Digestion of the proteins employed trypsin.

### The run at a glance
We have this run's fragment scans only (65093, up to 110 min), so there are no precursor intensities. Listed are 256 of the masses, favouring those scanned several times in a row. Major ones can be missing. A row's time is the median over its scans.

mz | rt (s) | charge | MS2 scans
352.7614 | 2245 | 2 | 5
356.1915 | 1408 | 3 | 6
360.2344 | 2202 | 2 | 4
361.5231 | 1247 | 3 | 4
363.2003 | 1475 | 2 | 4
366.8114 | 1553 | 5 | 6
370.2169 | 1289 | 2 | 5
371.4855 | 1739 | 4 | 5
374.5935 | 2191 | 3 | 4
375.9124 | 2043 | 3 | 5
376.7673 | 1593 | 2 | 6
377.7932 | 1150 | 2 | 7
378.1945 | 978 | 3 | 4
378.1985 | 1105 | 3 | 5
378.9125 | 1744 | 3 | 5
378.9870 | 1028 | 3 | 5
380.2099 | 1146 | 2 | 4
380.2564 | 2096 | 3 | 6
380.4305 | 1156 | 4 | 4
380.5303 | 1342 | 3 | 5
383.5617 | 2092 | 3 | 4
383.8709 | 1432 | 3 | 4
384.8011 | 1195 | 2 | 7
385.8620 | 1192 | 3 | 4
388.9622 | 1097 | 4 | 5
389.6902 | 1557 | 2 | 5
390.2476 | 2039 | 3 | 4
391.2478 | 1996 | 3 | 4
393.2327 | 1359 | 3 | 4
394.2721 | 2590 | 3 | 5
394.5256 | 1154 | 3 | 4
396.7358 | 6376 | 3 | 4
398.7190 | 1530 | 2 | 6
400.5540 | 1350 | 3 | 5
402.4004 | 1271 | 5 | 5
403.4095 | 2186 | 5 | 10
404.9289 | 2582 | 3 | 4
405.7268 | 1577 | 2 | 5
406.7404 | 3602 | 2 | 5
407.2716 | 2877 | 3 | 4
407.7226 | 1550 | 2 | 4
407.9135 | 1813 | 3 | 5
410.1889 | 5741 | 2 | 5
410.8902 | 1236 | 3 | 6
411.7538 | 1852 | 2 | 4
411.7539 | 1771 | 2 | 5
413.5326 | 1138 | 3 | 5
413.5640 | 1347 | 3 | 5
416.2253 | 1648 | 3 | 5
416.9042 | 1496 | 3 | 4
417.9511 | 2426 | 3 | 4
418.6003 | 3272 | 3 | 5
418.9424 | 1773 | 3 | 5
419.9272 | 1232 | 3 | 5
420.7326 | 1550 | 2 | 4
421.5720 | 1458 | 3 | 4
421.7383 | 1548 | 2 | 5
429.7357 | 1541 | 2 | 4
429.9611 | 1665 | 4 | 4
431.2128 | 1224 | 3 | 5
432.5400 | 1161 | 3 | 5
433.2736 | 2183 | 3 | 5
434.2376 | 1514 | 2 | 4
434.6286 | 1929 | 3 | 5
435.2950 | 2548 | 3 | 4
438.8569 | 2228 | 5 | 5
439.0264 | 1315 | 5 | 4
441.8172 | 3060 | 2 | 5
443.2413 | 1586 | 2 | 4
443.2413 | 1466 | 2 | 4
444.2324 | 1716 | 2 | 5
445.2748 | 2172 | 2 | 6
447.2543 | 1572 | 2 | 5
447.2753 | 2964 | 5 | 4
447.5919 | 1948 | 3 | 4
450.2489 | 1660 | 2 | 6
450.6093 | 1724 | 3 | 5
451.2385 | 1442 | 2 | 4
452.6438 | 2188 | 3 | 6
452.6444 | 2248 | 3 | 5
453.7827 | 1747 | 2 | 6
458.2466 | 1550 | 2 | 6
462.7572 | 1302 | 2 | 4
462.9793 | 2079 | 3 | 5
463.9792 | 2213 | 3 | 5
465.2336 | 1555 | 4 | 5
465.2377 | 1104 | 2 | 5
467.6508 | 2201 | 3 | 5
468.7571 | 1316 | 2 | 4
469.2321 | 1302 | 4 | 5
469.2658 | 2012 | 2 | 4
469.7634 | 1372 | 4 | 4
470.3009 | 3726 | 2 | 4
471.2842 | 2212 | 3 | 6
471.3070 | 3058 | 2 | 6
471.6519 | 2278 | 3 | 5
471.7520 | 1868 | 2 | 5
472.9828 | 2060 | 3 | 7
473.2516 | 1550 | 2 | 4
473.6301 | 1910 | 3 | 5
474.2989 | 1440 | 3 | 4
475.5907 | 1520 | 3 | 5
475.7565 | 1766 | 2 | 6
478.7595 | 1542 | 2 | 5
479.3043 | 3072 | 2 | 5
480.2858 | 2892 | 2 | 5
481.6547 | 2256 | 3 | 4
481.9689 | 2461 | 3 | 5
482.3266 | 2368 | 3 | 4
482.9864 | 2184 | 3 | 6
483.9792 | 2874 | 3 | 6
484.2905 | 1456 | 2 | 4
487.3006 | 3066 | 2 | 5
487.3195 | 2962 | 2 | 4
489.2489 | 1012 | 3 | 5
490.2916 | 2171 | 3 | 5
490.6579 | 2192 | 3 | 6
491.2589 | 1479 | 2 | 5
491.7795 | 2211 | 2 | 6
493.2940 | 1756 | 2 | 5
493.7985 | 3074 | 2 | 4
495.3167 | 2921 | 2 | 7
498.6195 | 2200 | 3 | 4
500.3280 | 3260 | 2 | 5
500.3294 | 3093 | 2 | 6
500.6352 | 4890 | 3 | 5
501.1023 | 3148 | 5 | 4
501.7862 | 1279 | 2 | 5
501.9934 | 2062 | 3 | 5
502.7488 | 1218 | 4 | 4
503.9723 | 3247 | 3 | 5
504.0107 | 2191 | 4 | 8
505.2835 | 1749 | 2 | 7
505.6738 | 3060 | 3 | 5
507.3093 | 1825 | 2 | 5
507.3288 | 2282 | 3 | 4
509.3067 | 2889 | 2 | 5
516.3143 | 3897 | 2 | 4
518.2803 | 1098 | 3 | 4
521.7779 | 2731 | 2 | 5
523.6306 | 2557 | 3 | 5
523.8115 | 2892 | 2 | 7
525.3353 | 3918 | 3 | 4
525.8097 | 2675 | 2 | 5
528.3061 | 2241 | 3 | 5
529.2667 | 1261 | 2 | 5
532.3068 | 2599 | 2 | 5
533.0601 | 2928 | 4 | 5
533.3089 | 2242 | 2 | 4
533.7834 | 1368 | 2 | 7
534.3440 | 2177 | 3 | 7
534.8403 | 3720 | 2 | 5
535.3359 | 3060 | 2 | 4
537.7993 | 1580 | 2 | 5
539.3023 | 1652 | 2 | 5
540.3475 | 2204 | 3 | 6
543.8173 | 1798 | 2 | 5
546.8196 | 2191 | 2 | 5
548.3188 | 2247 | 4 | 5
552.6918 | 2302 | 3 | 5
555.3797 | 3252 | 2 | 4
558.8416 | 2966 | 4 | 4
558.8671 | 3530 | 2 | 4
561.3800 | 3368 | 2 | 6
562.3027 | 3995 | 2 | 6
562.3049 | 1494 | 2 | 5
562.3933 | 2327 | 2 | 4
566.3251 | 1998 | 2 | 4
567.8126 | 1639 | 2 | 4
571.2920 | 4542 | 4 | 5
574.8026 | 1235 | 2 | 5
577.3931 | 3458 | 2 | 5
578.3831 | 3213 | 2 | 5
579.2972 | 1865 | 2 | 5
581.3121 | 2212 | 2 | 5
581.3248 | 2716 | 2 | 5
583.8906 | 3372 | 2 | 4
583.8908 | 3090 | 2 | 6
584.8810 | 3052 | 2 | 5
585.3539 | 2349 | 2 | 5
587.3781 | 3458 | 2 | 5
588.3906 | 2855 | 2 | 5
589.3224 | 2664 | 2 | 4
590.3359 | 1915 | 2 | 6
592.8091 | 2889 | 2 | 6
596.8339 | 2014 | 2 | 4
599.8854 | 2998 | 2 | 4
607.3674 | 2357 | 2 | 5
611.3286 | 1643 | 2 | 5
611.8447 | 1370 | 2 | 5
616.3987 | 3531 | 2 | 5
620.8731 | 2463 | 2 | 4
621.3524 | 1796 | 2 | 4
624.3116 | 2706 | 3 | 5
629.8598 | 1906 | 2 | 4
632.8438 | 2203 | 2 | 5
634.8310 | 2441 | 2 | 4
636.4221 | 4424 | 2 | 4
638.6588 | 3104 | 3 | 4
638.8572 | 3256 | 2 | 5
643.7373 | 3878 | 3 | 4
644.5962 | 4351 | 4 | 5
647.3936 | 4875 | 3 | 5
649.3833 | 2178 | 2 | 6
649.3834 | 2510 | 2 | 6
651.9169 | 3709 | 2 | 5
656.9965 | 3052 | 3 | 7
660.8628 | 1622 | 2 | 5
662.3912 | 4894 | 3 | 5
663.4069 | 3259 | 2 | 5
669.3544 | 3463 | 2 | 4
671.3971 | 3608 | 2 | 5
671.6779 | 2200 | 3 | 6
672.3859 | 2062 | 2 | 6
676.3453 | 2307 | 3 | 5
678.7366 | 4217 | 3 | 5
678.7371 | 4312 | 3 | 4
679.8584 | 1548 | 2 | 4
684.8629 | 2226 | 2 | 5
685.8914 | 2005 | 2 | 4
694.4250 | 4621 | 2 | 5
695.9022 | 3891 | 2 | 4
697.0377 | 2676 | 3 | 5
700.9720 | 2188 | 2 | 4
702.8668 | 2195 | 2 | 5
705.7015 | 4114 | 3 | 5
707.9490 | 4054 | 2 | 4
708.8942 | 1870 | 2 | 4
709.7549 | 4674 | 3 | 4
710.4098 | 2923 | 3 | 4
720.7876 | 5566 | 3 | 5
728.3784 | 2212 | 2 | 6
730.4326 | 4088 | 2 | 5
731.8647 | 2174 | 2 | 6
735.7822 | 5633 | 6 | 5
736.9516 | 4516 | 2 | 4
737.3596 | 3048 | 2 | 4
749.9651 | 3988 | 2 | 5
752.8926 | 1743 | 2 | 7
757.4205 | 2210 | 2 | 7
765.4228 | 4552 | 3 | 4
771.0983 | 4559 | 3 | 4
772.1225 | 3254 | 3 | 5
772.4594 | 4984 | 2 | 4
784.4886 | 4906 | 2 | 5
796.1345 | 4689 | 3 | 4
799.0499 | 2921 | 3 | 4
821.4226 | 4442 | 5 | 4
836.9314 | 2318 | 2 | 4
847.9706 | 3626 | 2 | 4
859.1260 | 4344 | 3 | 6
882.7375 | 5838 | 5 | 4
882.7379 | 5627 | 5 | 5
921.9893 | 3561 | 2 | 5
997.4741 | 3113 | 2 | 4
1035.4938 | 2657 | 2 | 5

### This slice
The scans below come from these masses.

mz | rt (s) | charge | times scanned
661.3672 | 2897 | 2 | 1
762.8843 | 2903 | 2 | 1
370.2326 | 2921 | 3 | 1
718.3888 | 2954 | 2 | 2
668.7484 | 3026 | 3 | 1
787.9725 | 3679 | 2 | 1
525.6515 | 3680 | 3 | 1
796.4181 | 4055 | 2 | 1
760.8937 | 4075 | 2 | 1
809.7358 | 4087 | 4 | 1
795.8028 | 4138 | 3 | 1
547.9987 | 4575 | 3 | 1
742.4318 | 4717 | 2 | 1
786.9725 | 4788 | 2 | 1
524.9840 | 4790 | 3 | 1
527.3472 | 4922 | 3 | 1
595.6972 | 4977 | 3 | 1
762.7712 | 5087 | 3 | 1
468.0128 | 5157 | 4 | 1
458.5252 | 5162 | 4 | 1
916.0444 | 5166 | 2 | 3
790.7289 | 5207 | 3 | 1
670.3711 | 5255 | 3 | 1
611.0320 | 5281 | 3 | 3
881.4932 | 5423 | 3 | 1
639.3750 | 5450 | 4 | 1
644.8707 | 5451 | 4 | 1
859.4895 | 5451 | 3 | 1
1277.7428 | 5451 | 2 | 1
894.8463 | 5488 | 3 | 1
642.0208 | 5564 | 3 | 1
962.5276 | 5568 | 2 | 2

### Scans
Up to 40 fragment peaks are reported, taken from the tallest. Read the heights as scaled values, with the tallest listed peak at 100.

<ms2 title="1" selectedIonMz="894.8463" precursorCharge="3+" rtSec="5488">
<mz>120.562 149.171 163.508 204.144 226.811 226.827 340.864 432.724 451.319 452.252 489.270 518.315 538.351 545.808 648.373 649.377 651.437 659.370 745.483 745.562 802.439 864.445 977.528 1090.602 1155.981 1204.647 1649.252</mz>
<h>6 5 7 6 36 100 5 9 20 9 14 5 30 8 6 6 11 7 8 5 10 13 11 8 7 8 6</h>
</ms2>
Ion assignments:
- y1 +K(tmtpro), 451.319
- y2 +S, 538.351
- y3 +L, 651.437
- b1 +(tmtpro)-M(ox), 452.252
- b3 +PV, 648.373
- b5 +SE, 864.445
- b6 +L, 977.528
- b7 +L, 1090.602
- b8 +N, 1204.647
Match: (tmtpro)-M(ox)PVSELLNLTQGSVIELSK(tmtpro)
Probability: 0.99

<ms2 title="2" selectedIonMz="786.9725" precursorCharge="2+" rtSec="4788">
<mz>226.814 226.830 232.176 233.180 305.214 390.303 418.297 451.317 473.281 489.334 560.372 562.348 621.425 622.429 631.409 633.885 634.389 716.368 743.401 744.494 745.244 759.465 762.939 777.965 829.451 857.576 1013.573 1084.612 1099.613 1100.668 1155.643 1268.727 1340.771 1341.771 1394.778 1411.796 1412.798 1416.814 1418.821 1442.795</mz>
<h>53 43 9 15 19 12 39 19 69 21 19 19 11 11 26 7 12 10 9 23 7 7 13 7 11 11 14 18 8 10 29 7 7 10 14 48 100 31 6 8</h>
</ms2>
Ion assignments:
- y4, 473.281
- y7 +GAD, 716.368
- y8 +I, 829.451
- y10 +AL, 1013.573
- y11 +A, 1084.612
- y12 +A, 1155.643
- b1 +(tmtpro)-L, 418.297
- b2 +A, 489.334
- b3 +A, 560.372
- b4 +A, 631.409
- b5 +L, 744.494
- b6 +I, 857.576
- b9 +GAD, 1100.668
- a1, 390.303
- p-H2O++, 777.965
- tag ion, 305.214
Match: (tmtpro)-LAAALIGADGQIR
Probability: 0.99

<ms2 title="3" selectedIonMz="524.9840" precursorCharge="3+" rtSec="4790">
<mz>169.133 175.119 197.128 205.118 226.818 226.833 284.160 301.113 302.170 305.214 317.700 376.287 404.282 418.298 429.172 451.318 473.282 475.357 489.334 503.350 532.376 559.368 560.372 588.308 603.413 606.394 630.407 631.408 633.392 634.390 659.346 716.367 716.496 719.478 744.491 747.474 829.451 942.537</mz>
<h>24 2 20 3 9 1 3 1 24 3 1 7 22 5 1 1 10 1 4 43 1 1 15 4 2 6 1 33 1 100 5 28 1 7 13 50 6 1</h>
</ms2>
Same neutral mass as scan 2, at another charge and at about the same time. Recurring here: scan 2's b1, b2, b3, b4, b5, y4, y7 and y8.
Ion assignments:
- y1 +R, 175.119
- y4 +GQI, 473.282
- y5 +D, 588.308
- y6 +A, 659.346
- y7 +G, 716.367
- y8 +I, 829.451
- y9 +L, 942.537
- b1 +(tmtpro)-L, 418.298
- b2 +A, 489.334
- b3 +A, 560.372
- b4 +A, 631.408
- b5 +L, 744.491
- a3, 532.376
- a4, 603.413
- a5, 716.496
- internal-DGQ, 301.113
- tag ion, 305.214
Match: (tmtpro)-LAAALIGADGQIR
Probability: 0.99

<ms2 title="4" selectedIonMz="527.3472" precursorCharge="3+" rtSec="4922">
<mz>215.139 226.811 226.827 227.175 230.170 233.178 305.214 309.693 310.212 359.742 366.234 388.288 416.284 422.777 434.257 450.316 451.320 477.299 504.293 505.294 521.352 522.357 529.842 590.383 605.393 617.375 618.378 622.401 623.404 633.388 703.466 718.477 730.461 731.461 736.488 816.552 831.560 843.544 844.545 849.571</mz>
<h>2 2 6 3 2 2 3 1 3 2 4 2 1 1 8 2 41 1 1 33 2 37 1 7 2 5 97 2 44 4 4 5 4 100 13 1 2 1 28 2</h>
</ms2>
Ion assignments:
- y1 +K(tmtpro), 451.320
- y2 +A, 522.357
- y3 +T, 623.404
- y4 +L, 736.488
- y5 +I, 849.571
- b1 +(tmtpro)-E, 434.257
- b2 +A, 505.294
- b3 +I, 618.378
- b4 +I, 731.461
- b5 +I, 844.545
- y3-H2O, 605.393
- y4-H2O, 718.477
- y4-H2O++, 359.742
- y5-H2O, 831.560
- y5-H2O++, 416.284
- a2, 477.299
- a3, 590.383
- a4, 703.466
- a5, 816.552
- internal-LT, 215.139
- internal-II, 227.175
- tag ion, 305.214
Match: (tmtpro)-EAIIILTAK(tmtpro)
Probability: 0.99

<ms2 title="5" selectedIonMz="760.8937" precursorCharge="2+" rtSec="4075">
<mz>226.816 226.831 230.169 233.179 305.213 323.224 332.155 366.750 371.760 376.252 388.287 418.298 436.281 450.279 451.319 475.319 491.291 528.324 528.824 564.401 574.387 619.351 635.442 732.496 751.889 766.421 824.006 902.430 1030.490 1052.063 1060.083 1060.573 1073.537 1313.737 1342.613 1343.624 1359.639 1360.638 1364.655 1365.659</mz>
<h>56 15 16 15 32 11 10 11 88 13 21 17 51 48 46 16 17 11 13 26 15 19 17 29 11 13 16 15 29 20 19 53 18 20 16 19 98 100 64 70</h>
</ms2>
Ion assignments:
- y8, 902.430
- y9 +Q, 1030.490
- b1 +(tmtpro)-W, 491.291
- b2 +Q, 619.351
- b3 +F, 766.421
- b6 +YSG, 1073.537
- y3-NH3, 332.155
- p-H2O++, 751.889
- tag ion, 305.213
Match: (tmtpro)-WQFYSGVSSR
Probability: 0.90

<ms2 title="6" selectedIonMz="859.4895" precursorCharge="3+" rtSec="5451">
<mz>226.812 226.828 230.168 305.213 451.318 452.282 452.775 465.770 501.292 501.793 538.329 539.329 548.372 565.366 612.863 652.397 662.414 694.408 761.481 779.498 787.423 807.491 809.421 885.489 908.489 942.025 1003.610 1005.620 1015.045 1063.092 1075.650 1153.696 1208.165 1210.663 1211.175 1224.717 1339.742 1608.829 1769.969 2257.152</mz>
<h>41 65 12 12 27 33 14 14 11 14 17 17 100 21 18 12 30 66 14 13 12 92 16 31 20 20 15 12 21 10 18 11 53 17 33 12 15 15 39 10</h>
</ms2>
Ion assignments: none made
Match: unidentified

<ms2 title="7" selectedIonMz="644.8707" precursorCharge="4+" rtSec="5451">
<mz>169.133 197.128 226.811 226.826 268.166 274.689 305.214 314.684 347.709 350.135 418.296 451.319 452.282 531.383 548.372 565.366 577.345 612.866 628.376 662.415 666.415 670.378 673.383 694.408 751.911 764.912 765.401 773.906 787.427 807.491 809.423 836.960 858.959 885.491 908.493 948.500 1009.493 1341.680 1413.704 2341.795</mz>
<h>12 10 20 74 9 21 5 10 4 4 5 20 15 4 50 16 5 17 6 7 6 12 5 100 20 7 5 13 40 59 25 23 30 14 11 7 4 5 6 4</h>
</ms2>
Ion assignments: none made
Match: none found

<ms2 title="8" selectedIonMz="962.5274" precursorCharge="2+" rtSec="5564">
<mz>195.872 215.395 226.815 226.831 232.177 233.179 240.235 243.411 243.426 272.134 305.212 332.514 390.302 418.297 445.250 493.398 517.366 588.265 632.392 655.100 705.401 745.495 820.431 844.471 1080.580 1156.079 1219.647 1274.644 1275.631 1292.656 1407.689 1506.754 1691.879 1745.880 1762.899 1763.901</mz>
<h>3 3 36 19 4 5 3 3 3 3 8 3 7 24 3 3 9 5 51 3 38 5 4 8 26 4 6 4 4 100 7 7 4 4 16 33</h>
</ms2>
Ion assignments:
- y4, 445.250
- y6 +LF, 705.401
- y7 +D, 820.431
- y9 +FI, 1080.580
- y11 +PD, 1292.656
- y12 +D, 1407.689
- y13 +V, 1506.754
- b1 +(tmtpro)-L, 418.297
- b2 +V, 517.366
- b3 +D, 632.392
- b5 +PD, 844.471
- b8 +FID, 1219.647
- y2-NH3, 272.134
- y11-H2O, 1274.644
- y11-NH3, 1275.631
- a1, 390.302
- internal-PDFID, 588.265
- tag ion, 305.212
Match: (tmtpro)-LVDPDFIDLFGVNR
Probability: 0.99

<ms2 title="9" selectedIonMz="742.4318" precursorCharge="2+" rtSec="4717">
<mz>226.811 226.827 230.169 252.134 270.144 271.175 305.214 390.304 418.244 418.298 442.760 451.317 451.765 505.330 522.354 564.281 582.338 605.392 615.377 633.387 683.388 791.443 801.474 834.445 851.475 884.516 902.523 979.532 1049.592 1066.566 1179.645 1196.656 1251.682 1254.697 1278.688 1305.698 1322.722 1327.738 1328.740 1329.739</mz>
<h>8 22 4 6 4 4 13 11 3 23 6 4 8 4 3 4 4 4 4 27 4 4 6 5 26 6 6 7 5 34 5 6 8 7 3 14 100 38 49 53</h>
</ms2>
Ion assignments:
- y4, 582.338
- y5 +T, 683.388
- y7 +PA, 851.475
- y8 +Q, 979.532
- y9 +S, 1066.566
- b1 +(tmtpro)-I, 418.298
- b2 +S, 505.330
- b3 +Q, 633.387
- b5 +PA, 801.474
- b6 +T, 902.523
- b7 +F, 1049.592
- b8 +F, 1196.656
- y2-NH3, 271.175
- y3-NH3, 418.244
- y7-NH3, 834.445
- b3-H2O, 615.377
- b6-H2O, 884.516
- a1, 390.304
- a3, 605.392
- internal-PAT-H2O, 252.134
- internal-PAT, 270.144
- internal-PATFF, 564.281
- tag ion, 305.214
Match: (tmtpro)-ISQPATFFIR
Probability: 0.99

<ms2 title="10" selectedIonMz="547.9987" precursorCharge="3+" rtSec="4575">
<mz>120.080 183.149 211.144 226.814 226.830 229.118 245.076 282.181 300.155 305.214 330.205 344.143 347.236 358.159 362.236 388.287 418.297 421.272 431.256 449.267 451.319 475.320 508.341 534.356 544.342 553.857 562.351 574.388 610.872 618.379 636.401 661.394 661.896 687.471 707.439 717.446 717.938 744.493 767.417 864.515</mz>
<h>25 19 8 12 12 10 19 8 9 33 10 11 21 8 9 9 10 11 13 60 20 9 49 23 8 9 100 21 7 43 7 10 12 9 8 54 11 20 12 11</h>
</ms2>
Ion assignments:
- y1 +K(tmtpro), 451.319
- y2 +G, 508.341
- y3 +Q, 636.401
- y4 +A, 707.439
- b1 +(tmtpro)-L, 418.297
- b3 +AE, 618.379
- b4 +V, 717.446
- b5 +F, 864.515
- internal-AEV, 300.155
- imm(F), 120.080
- tag ion, 305.214
Match: (tmtpro)-LAEVFAAQGK(tmtpro)
Probability: 0.99

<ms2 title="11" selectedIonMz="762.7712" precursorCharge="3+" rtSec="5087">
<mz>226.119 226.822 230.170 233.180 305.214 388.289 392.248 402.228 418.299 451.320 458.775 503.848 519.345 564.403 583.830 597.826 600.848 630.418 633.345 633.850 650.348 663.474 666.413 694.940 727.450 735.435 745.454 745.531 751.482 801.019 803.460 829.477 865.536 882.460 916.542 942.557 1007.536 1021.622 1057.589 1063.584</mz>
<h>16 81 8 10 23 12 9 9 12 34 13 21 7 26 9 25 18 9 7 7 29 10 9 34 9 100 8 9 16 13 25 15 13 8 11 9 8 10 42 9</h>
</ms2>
Ion assignments:
- y1 +K(tmtpro), 451.320
- y2 +L, 564.403
- y3 +V, 663.474
- y6 +TEQ, 1021.622
- b1 +(tmtpro)-L, 418.299
- b2 +T, 519.345
- b3 +F, 666.413
- b4 +Y, 829.477
- b5 +L, 942.557
- b6 +D, 1057.589
- b7++ +H, 597.826
- b8++ +A, 633.345
- tag ion, 305.214
- b8++ isotope, 633.850
Match: (tmtpro)-LTFYLDHATEQVLK(tmtpro)
Probability: 0.99

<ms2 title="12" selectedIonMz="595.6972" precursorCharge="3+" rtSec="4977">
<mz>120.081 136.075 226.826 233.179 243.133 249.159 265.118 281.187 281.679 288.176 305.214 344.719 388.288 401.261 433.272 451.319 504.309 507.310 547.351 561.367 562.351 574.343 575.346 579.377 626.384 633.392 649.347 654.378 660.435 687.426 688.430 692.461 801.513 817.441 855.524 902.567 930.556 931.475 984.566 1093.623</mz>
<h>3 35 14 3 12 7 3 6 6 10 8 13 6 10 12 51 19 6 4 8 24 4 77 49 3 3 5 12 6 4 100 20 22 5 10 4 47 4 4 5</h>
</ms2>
Ion assignments:
- y1 +K(tmtpro), 451.319
- y2 +Q, 579.377
- y3 +L, 692.461
- y4 +Y, 855.524
- y5 +E, 984.566
- b1 +(tmtpro)-Q, 433.272
- b2 +A, 504.309
- b3 +A, 575.346
- b4 +I, 688.430
- b5 +L, 801.513
- b6 +E, 930.556
- b7 +Y, 1093.623
- y2-H2O, 561.367
- y2-NH3, 562.351
- y2-NH3++, 281.679
- a3, 547.351
- a4, 660.435
- a6, 902.567
- internal-LE, 243.133
- imm(Y), 136.075
- tag ion, 305.214
Match: (tmtpro)-QAAILEYLQK(tmtpro)
Probability: 0.99

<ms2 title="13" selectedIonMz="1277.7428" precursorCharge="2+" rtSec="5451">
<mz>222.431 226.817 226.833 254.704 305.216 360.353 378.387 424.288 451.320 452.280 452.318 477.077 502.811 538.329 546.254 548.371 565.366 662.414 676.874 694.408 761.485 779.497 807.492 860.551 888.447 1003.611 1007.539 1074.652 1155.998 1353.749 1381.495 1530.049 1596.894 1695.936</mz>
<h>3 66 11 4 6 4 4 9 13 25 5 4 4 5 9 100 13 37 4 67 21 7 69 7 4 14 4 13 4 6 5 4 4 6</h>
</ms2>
Ion assignments:
- y1 +K(tmtpro), 451.320
- y2 +P, 548.371
- y3 +N, 662.414
- y4 +V, 761.485
- y5 +V, 860.551
- b1 +(tmtpro)-F, 452.280
- b2 +L, 565.366
- b3 +E, 694.408
- b4 +L, 807.492
- b6 +PV, 1003.611
- b7 +A, 1074.652
- a1, 424.288
- a4, 779.497
- internal-PVAYD, 546.254
- tag ion, 305.216
Match: (tmtpro)-FLELPVAYDATAVVVNPK(tmtpro)
Probability: 0.99

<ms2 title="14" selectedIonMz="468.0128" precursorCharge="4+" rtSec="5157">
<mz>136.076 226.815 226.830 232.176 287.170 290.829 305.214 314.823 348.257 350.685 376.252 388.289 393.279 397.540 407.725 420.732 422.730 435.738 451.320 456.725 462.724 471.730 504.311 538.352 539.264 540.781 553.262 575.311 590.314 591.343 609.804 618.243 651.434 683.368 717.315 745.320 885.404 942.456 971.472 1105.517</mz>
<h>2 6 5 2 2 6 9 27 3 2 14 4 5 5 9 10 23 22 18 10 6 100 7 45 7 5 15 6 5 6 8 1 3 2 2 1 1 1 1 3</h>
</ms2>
Ion assignments:
- y1 +K(tmtpro), 451.320
- y2 +S, 538.352
- y3 +I, 651.434
- y6++ +D(ca)YL, 540.781
- y7++ +V, 590.314
- y9++ +SV, 683.368
- b1 +(tmtpro)-A, 376.252
- b2 +Q, 504.311
- b3 +S, 591.343
- b6 +VVD(ca), 942.456
- b7 +Y, 1105.517
- a1, 348.257
- imm(Y), 136.076
- tag ion, 305.214
Match: (tmtpro)-AQSVVDYLISK(tmtpro) and a calcium ion in place of two protons (+37.947 Da), position not fixed by the fragments
Probability: 0.90

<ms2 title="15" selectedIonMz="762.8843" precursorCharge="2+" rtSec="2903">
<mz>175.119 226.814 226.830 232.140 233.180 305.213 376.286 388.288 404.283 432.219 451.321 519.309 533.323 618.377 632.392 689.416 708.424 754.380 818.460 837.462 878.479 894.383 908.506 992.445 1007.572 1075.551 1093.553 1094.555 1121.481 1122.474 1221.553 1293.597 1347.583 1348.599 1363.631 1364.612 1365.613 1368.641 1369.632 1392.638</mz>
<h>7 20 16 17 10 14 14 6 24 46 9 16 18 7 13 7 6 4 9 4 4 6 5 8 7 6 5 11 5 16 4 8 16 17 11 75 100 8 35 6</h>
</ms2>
Ion assignments:
- y1 +R, 175.119
- y2 +G, 232.140
- y4 +AE, 432.219
- y9, 992.445
- y10 +E, 1121.481
- b1 +(tmtpro)-V, 404.283
- b2 +E, 533.323
- b3 +V, 632.392
- b7, 1093.553
- a1, 376.286
- tag ion, 305.213
Match: (tmtpro)-VEVMNTDAEGR
Probability: 0.99

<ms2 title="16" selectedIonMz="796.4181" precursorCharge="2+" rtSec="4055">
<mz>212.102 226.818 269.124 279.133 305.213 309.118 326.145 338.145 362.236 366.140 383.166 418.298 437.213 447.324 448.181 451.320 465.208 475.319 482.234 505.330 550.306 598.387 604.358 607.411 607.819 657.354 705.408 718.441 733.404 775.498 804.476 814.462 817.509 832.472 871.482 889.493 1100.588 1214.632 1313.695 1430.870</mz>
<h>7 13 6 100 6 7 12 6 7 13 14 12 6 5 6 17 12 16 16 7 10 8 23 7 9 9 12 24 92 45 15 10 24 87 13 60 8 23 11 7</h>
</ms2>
Ion assignments:
- y2 +PY, 279.133
- b1 +(tmtpro)-G, 362.236
- b2 +I, 475.319
- b3 +E, 604.358
- b4 +E, 733.404
- b5 +V, 832.472
- b6 +G, 889.493
- b8 +PN, 1100.588
- b9 +N, 1214.632
- b10 +V, 1313.695
- b5-H2O, 814.462
- b6-H2O, 871.482
- a2, 447.324
- a4, 705.408
- a5, 804.476
- internal-PN, 212.102
- internal-GPN, 269.124
- internal-PNN, 326.145
- internal-GPNN, 383.166
- tag ion, 305.213
Match: (tmtpro)-GIEEVGPNNVPY
Probability: 0.99

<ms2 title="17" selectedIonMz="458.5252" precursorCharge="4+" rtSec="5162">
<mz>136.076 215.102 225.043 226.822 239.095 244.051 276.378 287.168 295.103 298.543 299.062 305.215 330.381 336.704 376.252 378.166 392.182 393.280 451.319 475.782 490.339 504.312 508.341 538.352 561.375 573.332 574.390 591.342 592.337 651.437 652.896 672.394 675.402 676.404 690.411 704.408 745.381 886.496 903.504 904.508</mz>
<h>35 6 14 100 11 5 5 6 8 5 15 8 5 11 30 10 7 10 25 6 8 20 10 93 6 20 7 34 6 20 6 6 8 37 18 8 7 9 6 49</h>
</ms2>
Compared with scan 14, this peptide measures about 37.95 Da lighter. Recurring here: that scan's b1, b2, b3, y1, y2 and y3. Shifted by that mass: that scan's b6 to 904.508.
Ion assignments:
- y1 +K(tmtpro), 451.319
- y2 +S, 538.352
- y3 +I, 651.437
- b1 +(tmtpro)-A, 376.252
- b2 +Q, 504.312
- b3 +S, 591.342
- b4 +V, 690.411
- b6 +VD, 904.508
- b3-H2O, 573.332
- b4-H2O, 672.394
- b6-H2O, 886.496
- internal-VD, 215.102
- internal-VDY, 378.166
- internal-DYL, 392.182
- imm(Y), 136.076
- tag ion, 305.215
Match: (tmtpro)-AQSVVDYLISK(tmtpro)
Probability: 0.99

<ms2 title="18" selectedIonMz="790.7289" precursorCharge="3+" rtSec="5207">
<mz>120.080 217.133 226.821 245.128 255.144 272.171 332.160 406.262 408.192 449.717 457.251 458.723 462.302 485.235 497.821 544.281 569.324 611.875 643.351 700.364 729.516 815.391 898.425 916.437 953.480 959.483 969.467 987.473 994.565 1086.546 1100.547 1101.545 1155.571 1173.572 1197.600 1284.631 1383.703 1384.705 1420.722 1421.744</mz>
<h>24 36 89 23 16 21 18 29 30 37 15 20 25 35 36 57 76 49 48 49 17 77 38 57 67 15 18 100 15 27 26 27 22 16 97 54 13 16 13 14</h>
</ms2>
Ion assignments:
- y2 +PR, 272.171
- y4 +NA, 457.251
- y5 +S, 544.281
- y6 +V, 643.351
- y8 +YF, 953.480
- y9 +F, 1100.547
- y10 +P, 1197.600
- y11 +S, 1284.631
- y12 +V, 1383.703
- b1 +(tmtpro)-T, 406.262
- b2 +Y, 569.324
- b3 +M, 700.364
- b4 +D, 815.391
- b5 +T, 916.437
- b6 +A, 987.473
- b7 +V, 1086.546
- b8 +S, 1173.572
- y2-NH3, 255.144
- b5-H2O, 898.425
- b6-H2O, 969.467
- b8-H2O, 1155.571
- a6, 959.483
- internal-PF-CO, 217.133
- internal-PF, 245.128
- internal-SPF, 332.160
- internal-PFY, 408.192
- imm(F), 120.080
- y9 isotope, 1101.545
- y12 isotope, 1384.705
Match: (tmtpro)-TYMDTAVSPFYFVSNAPR
Probability: 0.99

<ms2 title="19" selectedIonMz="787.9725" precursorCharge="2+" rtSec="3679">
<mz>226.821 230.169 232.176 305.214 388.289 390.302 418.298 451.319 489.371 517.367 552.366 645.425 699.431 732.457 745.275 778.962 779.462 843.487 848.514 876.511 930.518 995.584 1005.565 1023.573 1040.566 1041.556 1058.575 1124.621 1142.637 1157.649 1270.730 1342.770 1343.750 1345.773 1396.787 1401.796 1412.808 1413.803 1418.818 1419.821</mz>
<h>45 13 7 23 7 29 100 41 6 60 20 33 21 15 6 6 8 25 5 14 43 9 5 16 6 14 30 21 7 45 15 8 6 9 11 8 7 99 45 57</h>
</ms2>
Ion assignments:
- y1 +K(tmtpro), 451.319
- y2 +T, 552.366
- y3 +F, 699.431
- y5 +GS, 843.487
- y6 +S, 930.518
- y7 +Q, 1058.575
- y8 +V, 1157.649
- b1 +(tmtpro)-L, 418.298
- b2 +V, 517.367
- b3 +Q, 645.425
- b4 +S, 732.457
- b6 +GS, 876.511
- b7 +F, 1023.573
- b8 +T, 1124.621
- y7-H2O, 1040.566
- y7-NH3, 1041.556
- b7-H2O, 1005.565
- a1, 390.302
- a2, 489.371
- a6, 848.514
- a7, 995.584
- p-H2O++, 778.962
- p-NH3++, 779.462
- tag ion, 305.214
Match: (tmtpro)-LVQSGSFTK(tmtpro)
Probability: 0.99

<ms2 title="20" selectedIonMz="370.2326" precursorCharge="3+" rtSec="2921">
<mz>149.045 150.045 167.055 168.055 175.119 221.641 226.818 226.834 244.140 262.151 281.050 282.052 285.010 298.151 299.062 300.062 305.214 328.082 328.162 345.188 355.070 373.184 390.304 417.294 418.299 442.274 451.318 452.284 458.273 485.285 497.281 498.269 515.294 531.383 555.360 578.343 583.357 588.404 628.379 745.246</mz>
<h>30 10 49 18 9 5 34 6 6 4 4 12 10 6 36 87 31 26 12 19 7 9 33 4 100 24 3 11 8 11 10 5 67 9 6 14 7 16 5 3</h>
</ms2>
Ion assignments: none made
Match: not identified

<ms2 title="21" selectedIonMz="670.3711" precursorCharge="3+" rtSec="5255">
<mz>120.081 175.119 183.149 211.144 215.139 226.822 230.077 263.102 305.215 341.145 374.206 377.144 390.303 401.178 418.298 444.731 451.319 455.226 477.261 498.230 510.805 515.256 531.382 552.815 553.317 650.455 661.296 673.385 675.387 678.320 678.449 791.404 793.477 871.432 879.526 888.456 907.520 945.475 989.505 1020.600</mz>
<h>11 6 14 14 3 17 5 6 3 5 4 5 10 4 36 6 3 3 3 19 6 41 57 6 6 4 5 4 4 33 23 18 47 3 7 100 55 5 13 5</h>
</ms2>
Ion assignments:
- y1 +R, 175.119
- y4 +PNE, 515.256
- y5 +Y, 678.320
- y6 +L, 791.404
- y7 +P, 888.456
- y7++, 444.731
- y8 +T, 989.505
- b1 +(tmtpro)-I, 418.298
- b2 +L, 531.382
- b3 +F, 678.449
- b4 +D, 793.477
- b5 +N, 907.520
- b6 +L, 1020.600
- y3-NH3, 401.178
- y4-NH3, 498.230
- y5-NH3, 661.296
- y7-NH3, 871.432
- a1, 390.303
- a3, 650.455
- a5, 879.526
- internal-PL-CO, 183.149
- internal-PL, 211.144
- internal-LT, 215.139
- internal-DN, 230.077
- internal-FD, 263.102
- internal-PNE, 341.145
- internal-PLY, 374.206
- internal-FDN, 377.144
- imm(F), 120.081
- tag ion, 305.215
Match: (tmtpro)-ILFDNLTPLYPNER
Probability: 0.99

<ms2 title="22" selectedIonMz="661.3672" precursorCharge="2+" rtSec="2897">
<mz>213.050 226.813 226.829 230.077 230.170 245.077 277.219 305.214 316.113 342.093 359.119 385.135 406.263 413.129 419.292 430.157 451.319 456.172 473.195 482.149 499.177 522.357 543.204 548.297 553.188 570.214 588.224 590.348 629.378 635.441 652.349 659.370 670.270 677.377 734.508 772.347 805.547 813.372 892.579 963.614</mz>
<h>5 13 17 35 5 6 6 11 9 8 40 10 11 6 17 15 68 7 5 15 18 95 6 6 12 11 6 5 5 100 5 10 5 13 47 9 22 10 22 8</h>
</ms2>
Ion assignments:
- y1 +K(tmtpro), 451.319
- y2 +A, 522.357
- y3 +L, 635.441
- y4 +V, 734.508
- y5 +A, 805.547
- y6 +S, 892.579
- y7 +A, 963.614
- b2 +ND, 230.077
- b3 +E, 359.119
- b4 +A, 430.157
- b6 +SA, 588.224
- b2-NH3, 213.050
- b3-NH3, 342.093
- b4-NH3, 413.129
- b5-H2O, 499.177
- b6-H2O, 570.214
- b7-NH3, 670.270
- internal-DE, 245.077
- internal-DEA, 316.113
- tag ion, 305.214
Match: NDEASAVLAK(tmtpro)
Probability: 0.99

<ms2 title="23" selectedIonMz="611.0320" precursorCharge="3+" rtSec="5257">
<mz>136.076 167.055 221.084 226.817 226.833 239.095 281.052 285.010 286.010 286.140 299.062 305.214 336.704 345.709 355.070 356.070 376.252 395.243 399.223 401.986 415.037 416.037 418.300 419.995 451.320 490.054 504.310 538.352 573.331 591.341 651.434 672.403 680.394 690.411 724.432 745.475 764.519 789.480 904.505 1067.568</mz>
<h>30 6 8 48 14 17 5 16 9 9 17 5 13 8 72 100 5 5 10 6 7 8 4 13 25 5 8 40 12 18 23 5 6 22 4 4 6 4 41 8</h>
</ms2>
Same neutral mass as scan 17, at another charge, but 2 min later. Recurring here: that scan's b1, b2, b3, b4, b6, y1, y2 and y3.
Ion assignments:
- y1 +K(tmtpro), 451.320
- y2 +S, 538.352
- y3 +I, 651.434
- y4 +L, 764.519
- b1 +(tmtpro)-A, 376.252
- b2 +Q, 504.310
- b3 +S, 591.341
- b4 +V, 690.411
- b5 +V, 789.480
- b6 +D, 904.505
- b7 +Y, 1067.568
- b3-H2O, 573.331
- b4-H2O, 672.403
- imm(Y), 136.076
- tag ion, 305.214
Match: (tmtpro)-AQSVVDYLISK(tmtpro)
Probability: 0.99

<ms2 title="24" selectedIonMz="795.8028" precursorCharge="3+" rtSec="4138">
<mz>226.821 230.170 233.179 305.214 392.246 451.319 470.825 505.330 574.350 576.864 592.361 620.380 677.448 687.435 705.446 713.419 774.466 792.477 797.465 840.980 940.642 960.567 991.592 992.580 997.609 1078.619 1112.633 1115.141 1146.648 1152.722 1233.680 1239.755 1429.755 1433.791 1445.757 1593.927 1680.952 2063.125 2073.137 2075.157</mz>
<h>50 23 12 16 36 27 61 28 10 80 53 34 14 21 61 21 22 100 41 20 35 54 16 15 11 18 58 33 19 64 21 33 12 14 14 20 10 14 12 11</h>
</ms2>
Ion assignments:
- y1 +K(tmtpro), 451.319
- y3 +GK(tmtpro), 940.642
- y3++, 470.825
- y5 +PD, 1152.722
- y5++, 576.864
- y6 +S, 1239.755
- y6++, 620.380
- y7++ +W, 713.419
- y9 +PA, 1593.927
- y9++, 797.465
- y10 +S, 1680.952
- y10++, 840.980
- b1 +(tmtpro)-S, 392.246
- b2 +I, 505.330
- b3 +S, 592.361
- b4 +I, 705.446
- b5 +S, 792.477
- b7 +PA, 960.567
- b8 +W, 1146.648
- b9 +S, 1233.680
- b11 +PD, 1445.757
- b3-H2O, 574.350
- b4-H2O, 687.435
- b5-H2O, 774.466
- a4, 677.448
- tag ion, 305.214
Match: (tmtpro)-SISISPAWSPDGK(tmtpro)K(tmtpro)
Probability: 0.99

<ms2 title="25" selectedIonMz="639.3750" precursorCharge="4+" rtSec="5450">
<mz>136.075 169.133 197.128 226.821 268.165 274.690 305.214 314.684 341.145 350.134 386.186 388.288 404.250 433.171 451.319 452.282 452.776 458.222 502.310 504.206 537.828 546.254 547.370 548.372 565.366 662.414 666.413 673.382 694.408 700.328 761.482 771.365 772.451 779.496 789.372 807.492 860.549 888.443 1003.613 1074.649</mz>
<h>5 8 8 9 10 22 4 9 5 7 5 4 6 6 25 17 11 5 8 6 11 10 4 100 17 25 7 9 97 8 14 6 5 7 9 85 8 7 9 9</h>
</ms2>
Same neutral mass as scan 13, in a different charge state and at about the same time. Recurring here: that scan's b4, b6, b7, y1, y2, y3, y4 and y5.
Ion assignments:
- y1 +K(tmtpro), 451.319
- y2 +P, 548.372
- y2++, 274.690
- y3 +N, 662.414
- y4 +V, 761.482
- y5 +V, 860.549
- b1 +(tmtpro)-F, 452.282
- b2 +L, 565.366
- b3 +E, 694.408
- b4 +L, 807.492
- b6 +PV, 1003.613
- b7 +A, 1074.649
- a3, 666.413
- a4, 779.496
- internal-PV-CO, 169.133
- internal-PV, 197.128
- internal-PVA, 268.165
- internal-AYD, 350.134
- internal-PVAYD, 546.254
- imm(Y), 136.075
- tag ion, 305.214
Match: (tmtpro)-FLELPVAYDATAVVVNPK(tmtpro)
Probability: 0.99

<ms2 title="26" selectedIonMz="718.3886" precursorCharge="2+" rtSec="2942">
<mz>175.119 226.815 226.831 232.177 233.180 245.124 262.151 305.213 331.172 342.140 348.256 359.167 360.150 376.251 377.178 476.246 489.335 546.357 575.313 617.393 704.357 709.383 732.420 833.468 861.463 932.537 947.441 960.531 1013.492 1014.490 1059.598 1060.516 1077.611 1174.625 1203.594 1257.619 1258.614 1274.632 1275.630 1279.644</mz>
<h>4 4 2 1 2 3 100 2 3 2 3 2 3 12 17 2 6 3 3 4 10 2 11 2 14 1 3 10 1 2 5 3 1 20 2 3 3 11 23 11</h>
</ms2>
Ion assignments:
- y1 +R, 175.119
- y2 +S, 262.151
- y3 +N(deam), 377.178
- y4 +V, 476.246
- y5 +V, 575.313
- y6 +E, 704.357
- y9 +GAD, 947.441
- y10 +L, 1060.516
- b1 +(tmtpro)-A, 376.251
- b2 +L, 489.335
- b3 +G, 546.357
- b4 +A, 617.393
- b5 +D, 732.420
- b6 +E, 861.463
- b7 +V, 960.531
- b8 +V, 1059.598
- b9 +N(deam), 1174.625
- y2-NH3, 245.124
- y3-H2O, 359.167
- y3-NH3, 360.150
- a1, 348.256
- a6, 833.468
- a7, 932.537
- p-H2O++, 709.383
- tag ion, 305.213
Match: (tmtpro)-ALGADEVVN(deam)SR
Probability: 0.99

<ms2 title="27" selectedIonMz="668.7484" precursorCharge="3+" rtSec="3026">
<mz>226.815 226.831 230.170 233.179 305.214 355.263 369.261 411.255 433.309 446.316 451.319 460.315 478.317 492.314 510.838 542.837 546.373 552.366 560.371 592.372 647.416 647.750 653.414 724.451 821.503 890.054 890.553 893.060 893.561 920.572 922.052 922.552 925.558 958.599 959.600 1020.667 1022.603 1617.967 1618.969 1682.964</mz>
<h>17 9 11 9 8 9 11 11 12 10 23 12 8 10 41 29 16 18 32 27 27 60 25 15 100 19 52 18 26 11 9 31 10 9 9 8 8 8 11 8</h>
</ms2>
Ion assignments:
- y1 +K(tmtpro), 451.319
- y2 +T, 552.366
- y3 +T, 653.414
- y4 +A, 724.451
- y5 +P, 821.503
- y5++, 411.255
- y6 +V, 920.572
- b1++ +(tmtpro)-K(tmtpro), 369.261
- b3++ +M(ox)V, 492.314
- b4++ +T, 542.837
- b5++ +V, 592.372
- y1-H2O, 433.309
- b4-CH4SO, 1020.667
- p-CH4SO+++, 647.416
- tag ion, 305.214
- p-CH4SO+++ isotope, 647.750
Match: (tmtpro)-K(tmtpro)M(ox)VTVPATTK(tmtpro)
Probability: 0.99

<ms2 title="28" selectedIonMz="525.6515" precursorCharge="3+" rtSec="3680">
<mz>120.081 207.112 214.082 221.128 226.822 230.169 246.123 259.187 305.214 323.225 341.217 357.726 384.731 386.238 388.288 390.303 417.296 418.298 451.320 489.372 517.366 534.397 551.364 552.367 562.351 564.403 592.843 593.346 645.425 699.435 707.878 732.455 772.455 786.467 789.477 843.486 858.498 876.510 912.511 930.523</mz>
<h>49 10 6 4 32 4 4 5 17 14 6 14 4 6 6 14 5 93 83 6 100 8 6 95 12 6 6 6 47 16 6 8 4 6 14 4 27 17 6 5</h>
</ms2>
The same neutral mass as scan 19, at another charge and at about the same time. Recurring here: that scan's b3, b4, b6, y1, y2, y3, y5 and y6.
Ion assignments:
- y1 +K(tmtpro), 451.320
- y2 +T, 552.367
- y3 +F, 699.435
- y4 +S, 786.467
- y5 +G, 843.486
- y6 +S, 930.523
- b1 +(tmtpro)-L, 418.298
- b2 +V, 517.366
- b3 +Q, 645.425
- b4 +S, 732.455
- b5 +G, 789.477
- b6 +S, 876.510
- y3-H2O++, 341.217
- y4-H2O++, 384.731
- y6-H2O, 912.511
- b5-NH3, 772.455
- b6-H2O, 858.498
- a1, 390.303
- a2, 489.372
- imm(F), 120.081
- tag ion, 305.214
Match: (tmtpro)-LVQSGSFTK(tmtpro)
Probability: 0.99

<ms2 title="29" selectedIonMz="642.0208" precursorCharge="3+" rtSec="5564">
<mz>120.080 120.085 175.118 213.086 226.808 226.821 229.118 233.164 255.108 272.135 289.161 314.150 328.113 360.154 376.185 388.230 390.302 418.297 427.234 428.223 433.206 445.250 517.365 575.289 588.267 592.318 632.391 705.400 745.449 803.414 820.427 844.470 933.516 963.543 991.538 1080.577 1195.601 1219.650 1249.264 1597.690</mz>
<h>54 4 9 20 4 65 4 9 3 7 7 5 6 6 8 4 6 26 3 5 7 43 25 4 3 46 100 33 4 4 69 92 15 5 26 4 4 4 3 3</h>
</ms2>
Same neutral mass as scan 8, in a different charge state and at about the same time. The peaks in common include scan 8's b2, b3, b5, b8, y4, y6, y7 and y9.
Ion assignments:
- y1 +R, 175.118
- y2 +N, 289.161
- y3 +V, 388.230
- y4 +G, 445.250
- y5 +F, 592.318
- y6 +L, 705.400
- y7 +D, 820.427
- y8 +I, 933.516
- y9 +F, 1080.577
- y10 +D, 1195.601
- b1 +(tmtpro)-L, 418.297
- b2 +V, 517.365
- b3 +D, 632.391
- b5 +PD, 844.470
- b6 +F, 991.538
- b8 +ID, 1219.650
- y2-NH3, 272.135
- y4-NH3, 428.223
- y5-NH3, 575.289
- a1, 390.302
- a6, 963.543
- internal-DP, 213.086
- internal-ID, 229.118
- internal-DPD, 328.113
- internal-PDF, 360.154
- internal-DFI, 376.185
- internal-DLFG, 433.206
- internal-PDFID, 588.267
- imm(F), 120.080
Match: (tmtpro)-LVDPDFIDLFGVNR
Probability: 0.99

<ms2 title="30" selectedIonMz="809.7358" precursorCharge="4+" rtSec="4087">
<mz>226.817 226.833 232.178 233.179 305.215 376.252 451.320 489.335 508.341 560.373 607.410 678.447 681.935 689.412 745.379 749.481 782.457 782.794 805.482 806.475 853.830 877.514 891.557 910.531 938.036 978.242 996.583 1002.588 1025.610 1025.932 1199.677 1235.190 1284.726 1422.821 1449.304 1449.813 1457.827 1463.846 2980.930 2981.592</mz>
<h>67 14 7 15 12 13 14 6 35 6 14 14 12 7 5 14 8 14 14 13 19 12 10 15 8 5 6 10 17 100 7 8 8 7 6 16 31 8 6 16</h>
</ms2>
Ion assignments:
- y1 +K(tmtpro), 451.320
- y2 +G, 508.341
- y3 +V, 607.410
- y4 +A, 678.447
- y5 +A, 749.481
- y7 +AA, 891.557
- y11++, 805.482
- b1 +(tmtpro)-A, 376.252
- b2 +I, 489.335
- b3 +A, 560.373
- b4 +E, 689.412
- b7++ +QLK(tmtpro), 681.935
- b13+++, 782.457
- tag ion, 305.215
- b13+++ isotope, 782.794
Match: (tmtpro)-AIAEQLK(tmtpro)YTGNK(tmtpro)DAAAAVGK(tmtpro)
Probability: 0.99

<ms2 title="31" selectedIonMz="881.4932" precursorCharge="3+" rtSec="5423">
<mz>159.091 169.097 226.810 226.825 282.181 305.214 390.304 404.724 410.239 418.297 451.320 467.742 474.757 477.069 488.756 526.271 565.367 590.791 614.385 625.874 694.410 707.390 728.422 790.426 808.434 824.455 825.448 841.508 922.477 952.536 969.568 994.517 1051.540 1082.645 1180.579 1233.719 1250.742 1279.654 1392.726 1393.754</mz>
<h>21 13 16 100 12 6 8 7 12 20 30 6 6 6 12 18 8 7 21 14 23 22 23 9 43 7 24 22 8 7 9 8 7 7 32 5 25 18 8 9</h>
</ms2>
Ion assignments:
- y1 +K(tmtpro), 451.320
- y2 +Y, 614.385
- y3 +N, 728.422
- y4 +L, 841.508
- y5 +Q, 969.568
- y6 +L, 1082.645
- y8 +PA, 1250.742
- y8++, 625.874
- b4, 707.390
- b5 +T, 808.434
- b6 +W, 994.517
- b7 +G, 1051.540
- b8 +E, 1180.579
- b9 +V, 1279.654
- b10 +L, 1392.726
- y5-NH3, 952.536
- y8-NH3, 1233.719
- b5-H2O, 790.426
- internal-PA, 169.097
- internal-LPA, 282.181
- internal-PALQ, 410.239
- imm(W), 159.091
- tag ion, 305.214
Match: (tmtpro)-SSLDTWGEVLPALQLNYK(tmtpro)
Probability: 0.99

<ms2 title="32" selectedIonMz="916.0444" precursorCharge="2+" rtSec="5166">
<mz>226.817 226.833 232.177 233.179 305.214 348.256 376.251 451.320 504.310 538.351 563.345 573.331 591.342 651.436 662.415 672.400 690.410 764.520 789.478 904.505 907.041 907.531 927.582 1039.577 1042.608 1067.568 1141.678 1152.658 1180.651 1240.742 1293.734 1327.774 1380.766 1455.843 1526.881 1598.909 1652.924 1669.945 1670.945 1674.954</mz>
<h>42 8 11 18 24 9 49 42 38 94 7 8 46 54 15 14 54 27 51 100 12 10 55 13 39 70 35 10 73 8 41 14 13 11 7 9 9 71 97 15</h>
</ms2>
Same neutral mass as scan 23, in a different charge state, but 2 min earlier. The peaks in common include scan 23's b4, b5, b6, b7, y1, y2, y3 and y4.
Ion assignments:
- y1 +K(tmtpro), 451.320
- y2 +S, 538.351
- y3 +I, 651.436
- y4 +L, 764.520
- y5 +Y, 927.582
- y6 +D, 1042.608
- y7 +V, 1141.678
- y8 +V, 1240.742
- y9 +S, 1327.774
- y10 +Q, 1455.843
- b1 +(tmtpro)-A, 376.251
- b2 +Q, 504.310
- b3 +S, 591.342
- b4 +V, 690.410
- b5 +V, 789.478
- b6 +D, 904.505
- b7 +Y, 1067.568
- b8 +L, 1180.651
- b9 +I, 1293.734
- b10 +S, 1380.766
- b3-H2O, 573.331
- b4-H2O, 672.400
- a1, 348.256
- a3, 563.345
- a4, 662.415
- a7, 1039.577
- a8, 1152.658
- p-H2O++, 907.041
- p-NH3++, 907.531
- tag ion, 305.214
Match: (tmtpro)-AQSVVDYLISK(tmtpro)
Probability: 0.99

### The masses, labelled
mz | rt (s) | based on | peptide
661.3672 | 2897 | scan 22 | NDEASAVLAK(tmtpro)
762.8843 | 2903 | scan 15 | (tmtpro)-VEVMNTDAEGR
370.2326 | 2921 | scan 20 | unknown
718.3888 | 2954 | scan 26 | (tmtpro)-ALGADEVVN(deam)SR
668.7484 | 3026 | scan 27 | (tmtpro)-K(tmtpro)M(ox)VTVPATTK(tmtpro)
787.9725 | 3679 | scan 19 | (tmtpro)-LVQSGSFTK(tmtpro)
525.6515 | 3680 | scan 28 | (tmtpro)-LVQSGSFTK(tmtpro)
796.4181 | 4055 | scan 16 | (tmtpro)-GIEEVGPNNVPY
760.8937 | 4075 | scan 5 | (tmtpro)-WQFYSGVSSR
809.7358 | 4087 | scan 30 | (tmtpro)-AIAEQLK(tmtpro)YTGNK(tmtpro)DAAAAVGK(tmtpro)
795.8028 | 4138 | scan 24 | (tmtpro)-SISISPAWSPDGK(tmtpro)K(tmtpro)
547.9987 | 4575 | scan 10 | (tmtpro)-LAEVFAAQGK(tmtpro)
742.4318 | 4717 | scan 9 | (tmtpro)-ISQPATFFIR
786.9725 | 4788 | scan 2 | (tmtpro)-LAAALIGADGQIR
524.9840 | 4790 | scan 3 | (tmtpro)-LAAALIGADGQIR
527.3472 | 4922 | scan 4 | (tmtpro)-EAIIILTAK(tmtpro)
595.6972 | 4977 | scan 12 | (tmtpro)-QAAILEYLQK(tmtpro)
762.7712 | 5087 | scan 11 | (tmtpro)-LTFYLDHATEQVLK(tmtpro)
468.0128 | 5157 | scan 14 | (tmtpro)-AQSVVDYLISK(tmtpro) with a calcium ion in place of two protons (+37.947 Da) (unlocalised)
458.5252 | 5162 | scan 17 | (tmtpro)-AQSVVDYLISK(tmtpro)
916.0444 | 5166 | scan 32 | (tmtpro)-AQSVVDYLISK(tmtpro)
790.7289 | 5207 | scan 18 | (tmtpro)-TYMDTAVSPFYFVSNAPR
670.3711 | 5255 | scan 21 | (tmtpro)-ILFDNLTPLYPNER
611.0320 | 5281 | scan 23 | (tmtpro)-AQSVVDYLISK(tmtpro)
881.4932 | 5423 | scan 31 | (tmtpro)-SSLDTWGEVLPALQLNYK(tmtpro)
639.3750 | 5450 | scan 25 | (tmtpro)-FLELPVAYDATAVVVNPK(tmtpro)
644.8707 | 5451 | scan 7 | unknown
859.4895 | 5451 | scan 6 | unknown
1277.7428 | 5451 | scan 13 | (tmtpro)-FLELPVAYDATAVVVNPK(tmtpro)
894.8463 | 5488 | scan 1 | (tmtpro)-M(ox)PVSELLNLTQGSVIELSK(tmtpro)
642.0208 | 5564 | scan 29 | (tmtpro)-LVDPDFIDLFGVNR
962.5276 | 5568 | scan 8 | (tmtpro)-LVDPDFIDLFGVNR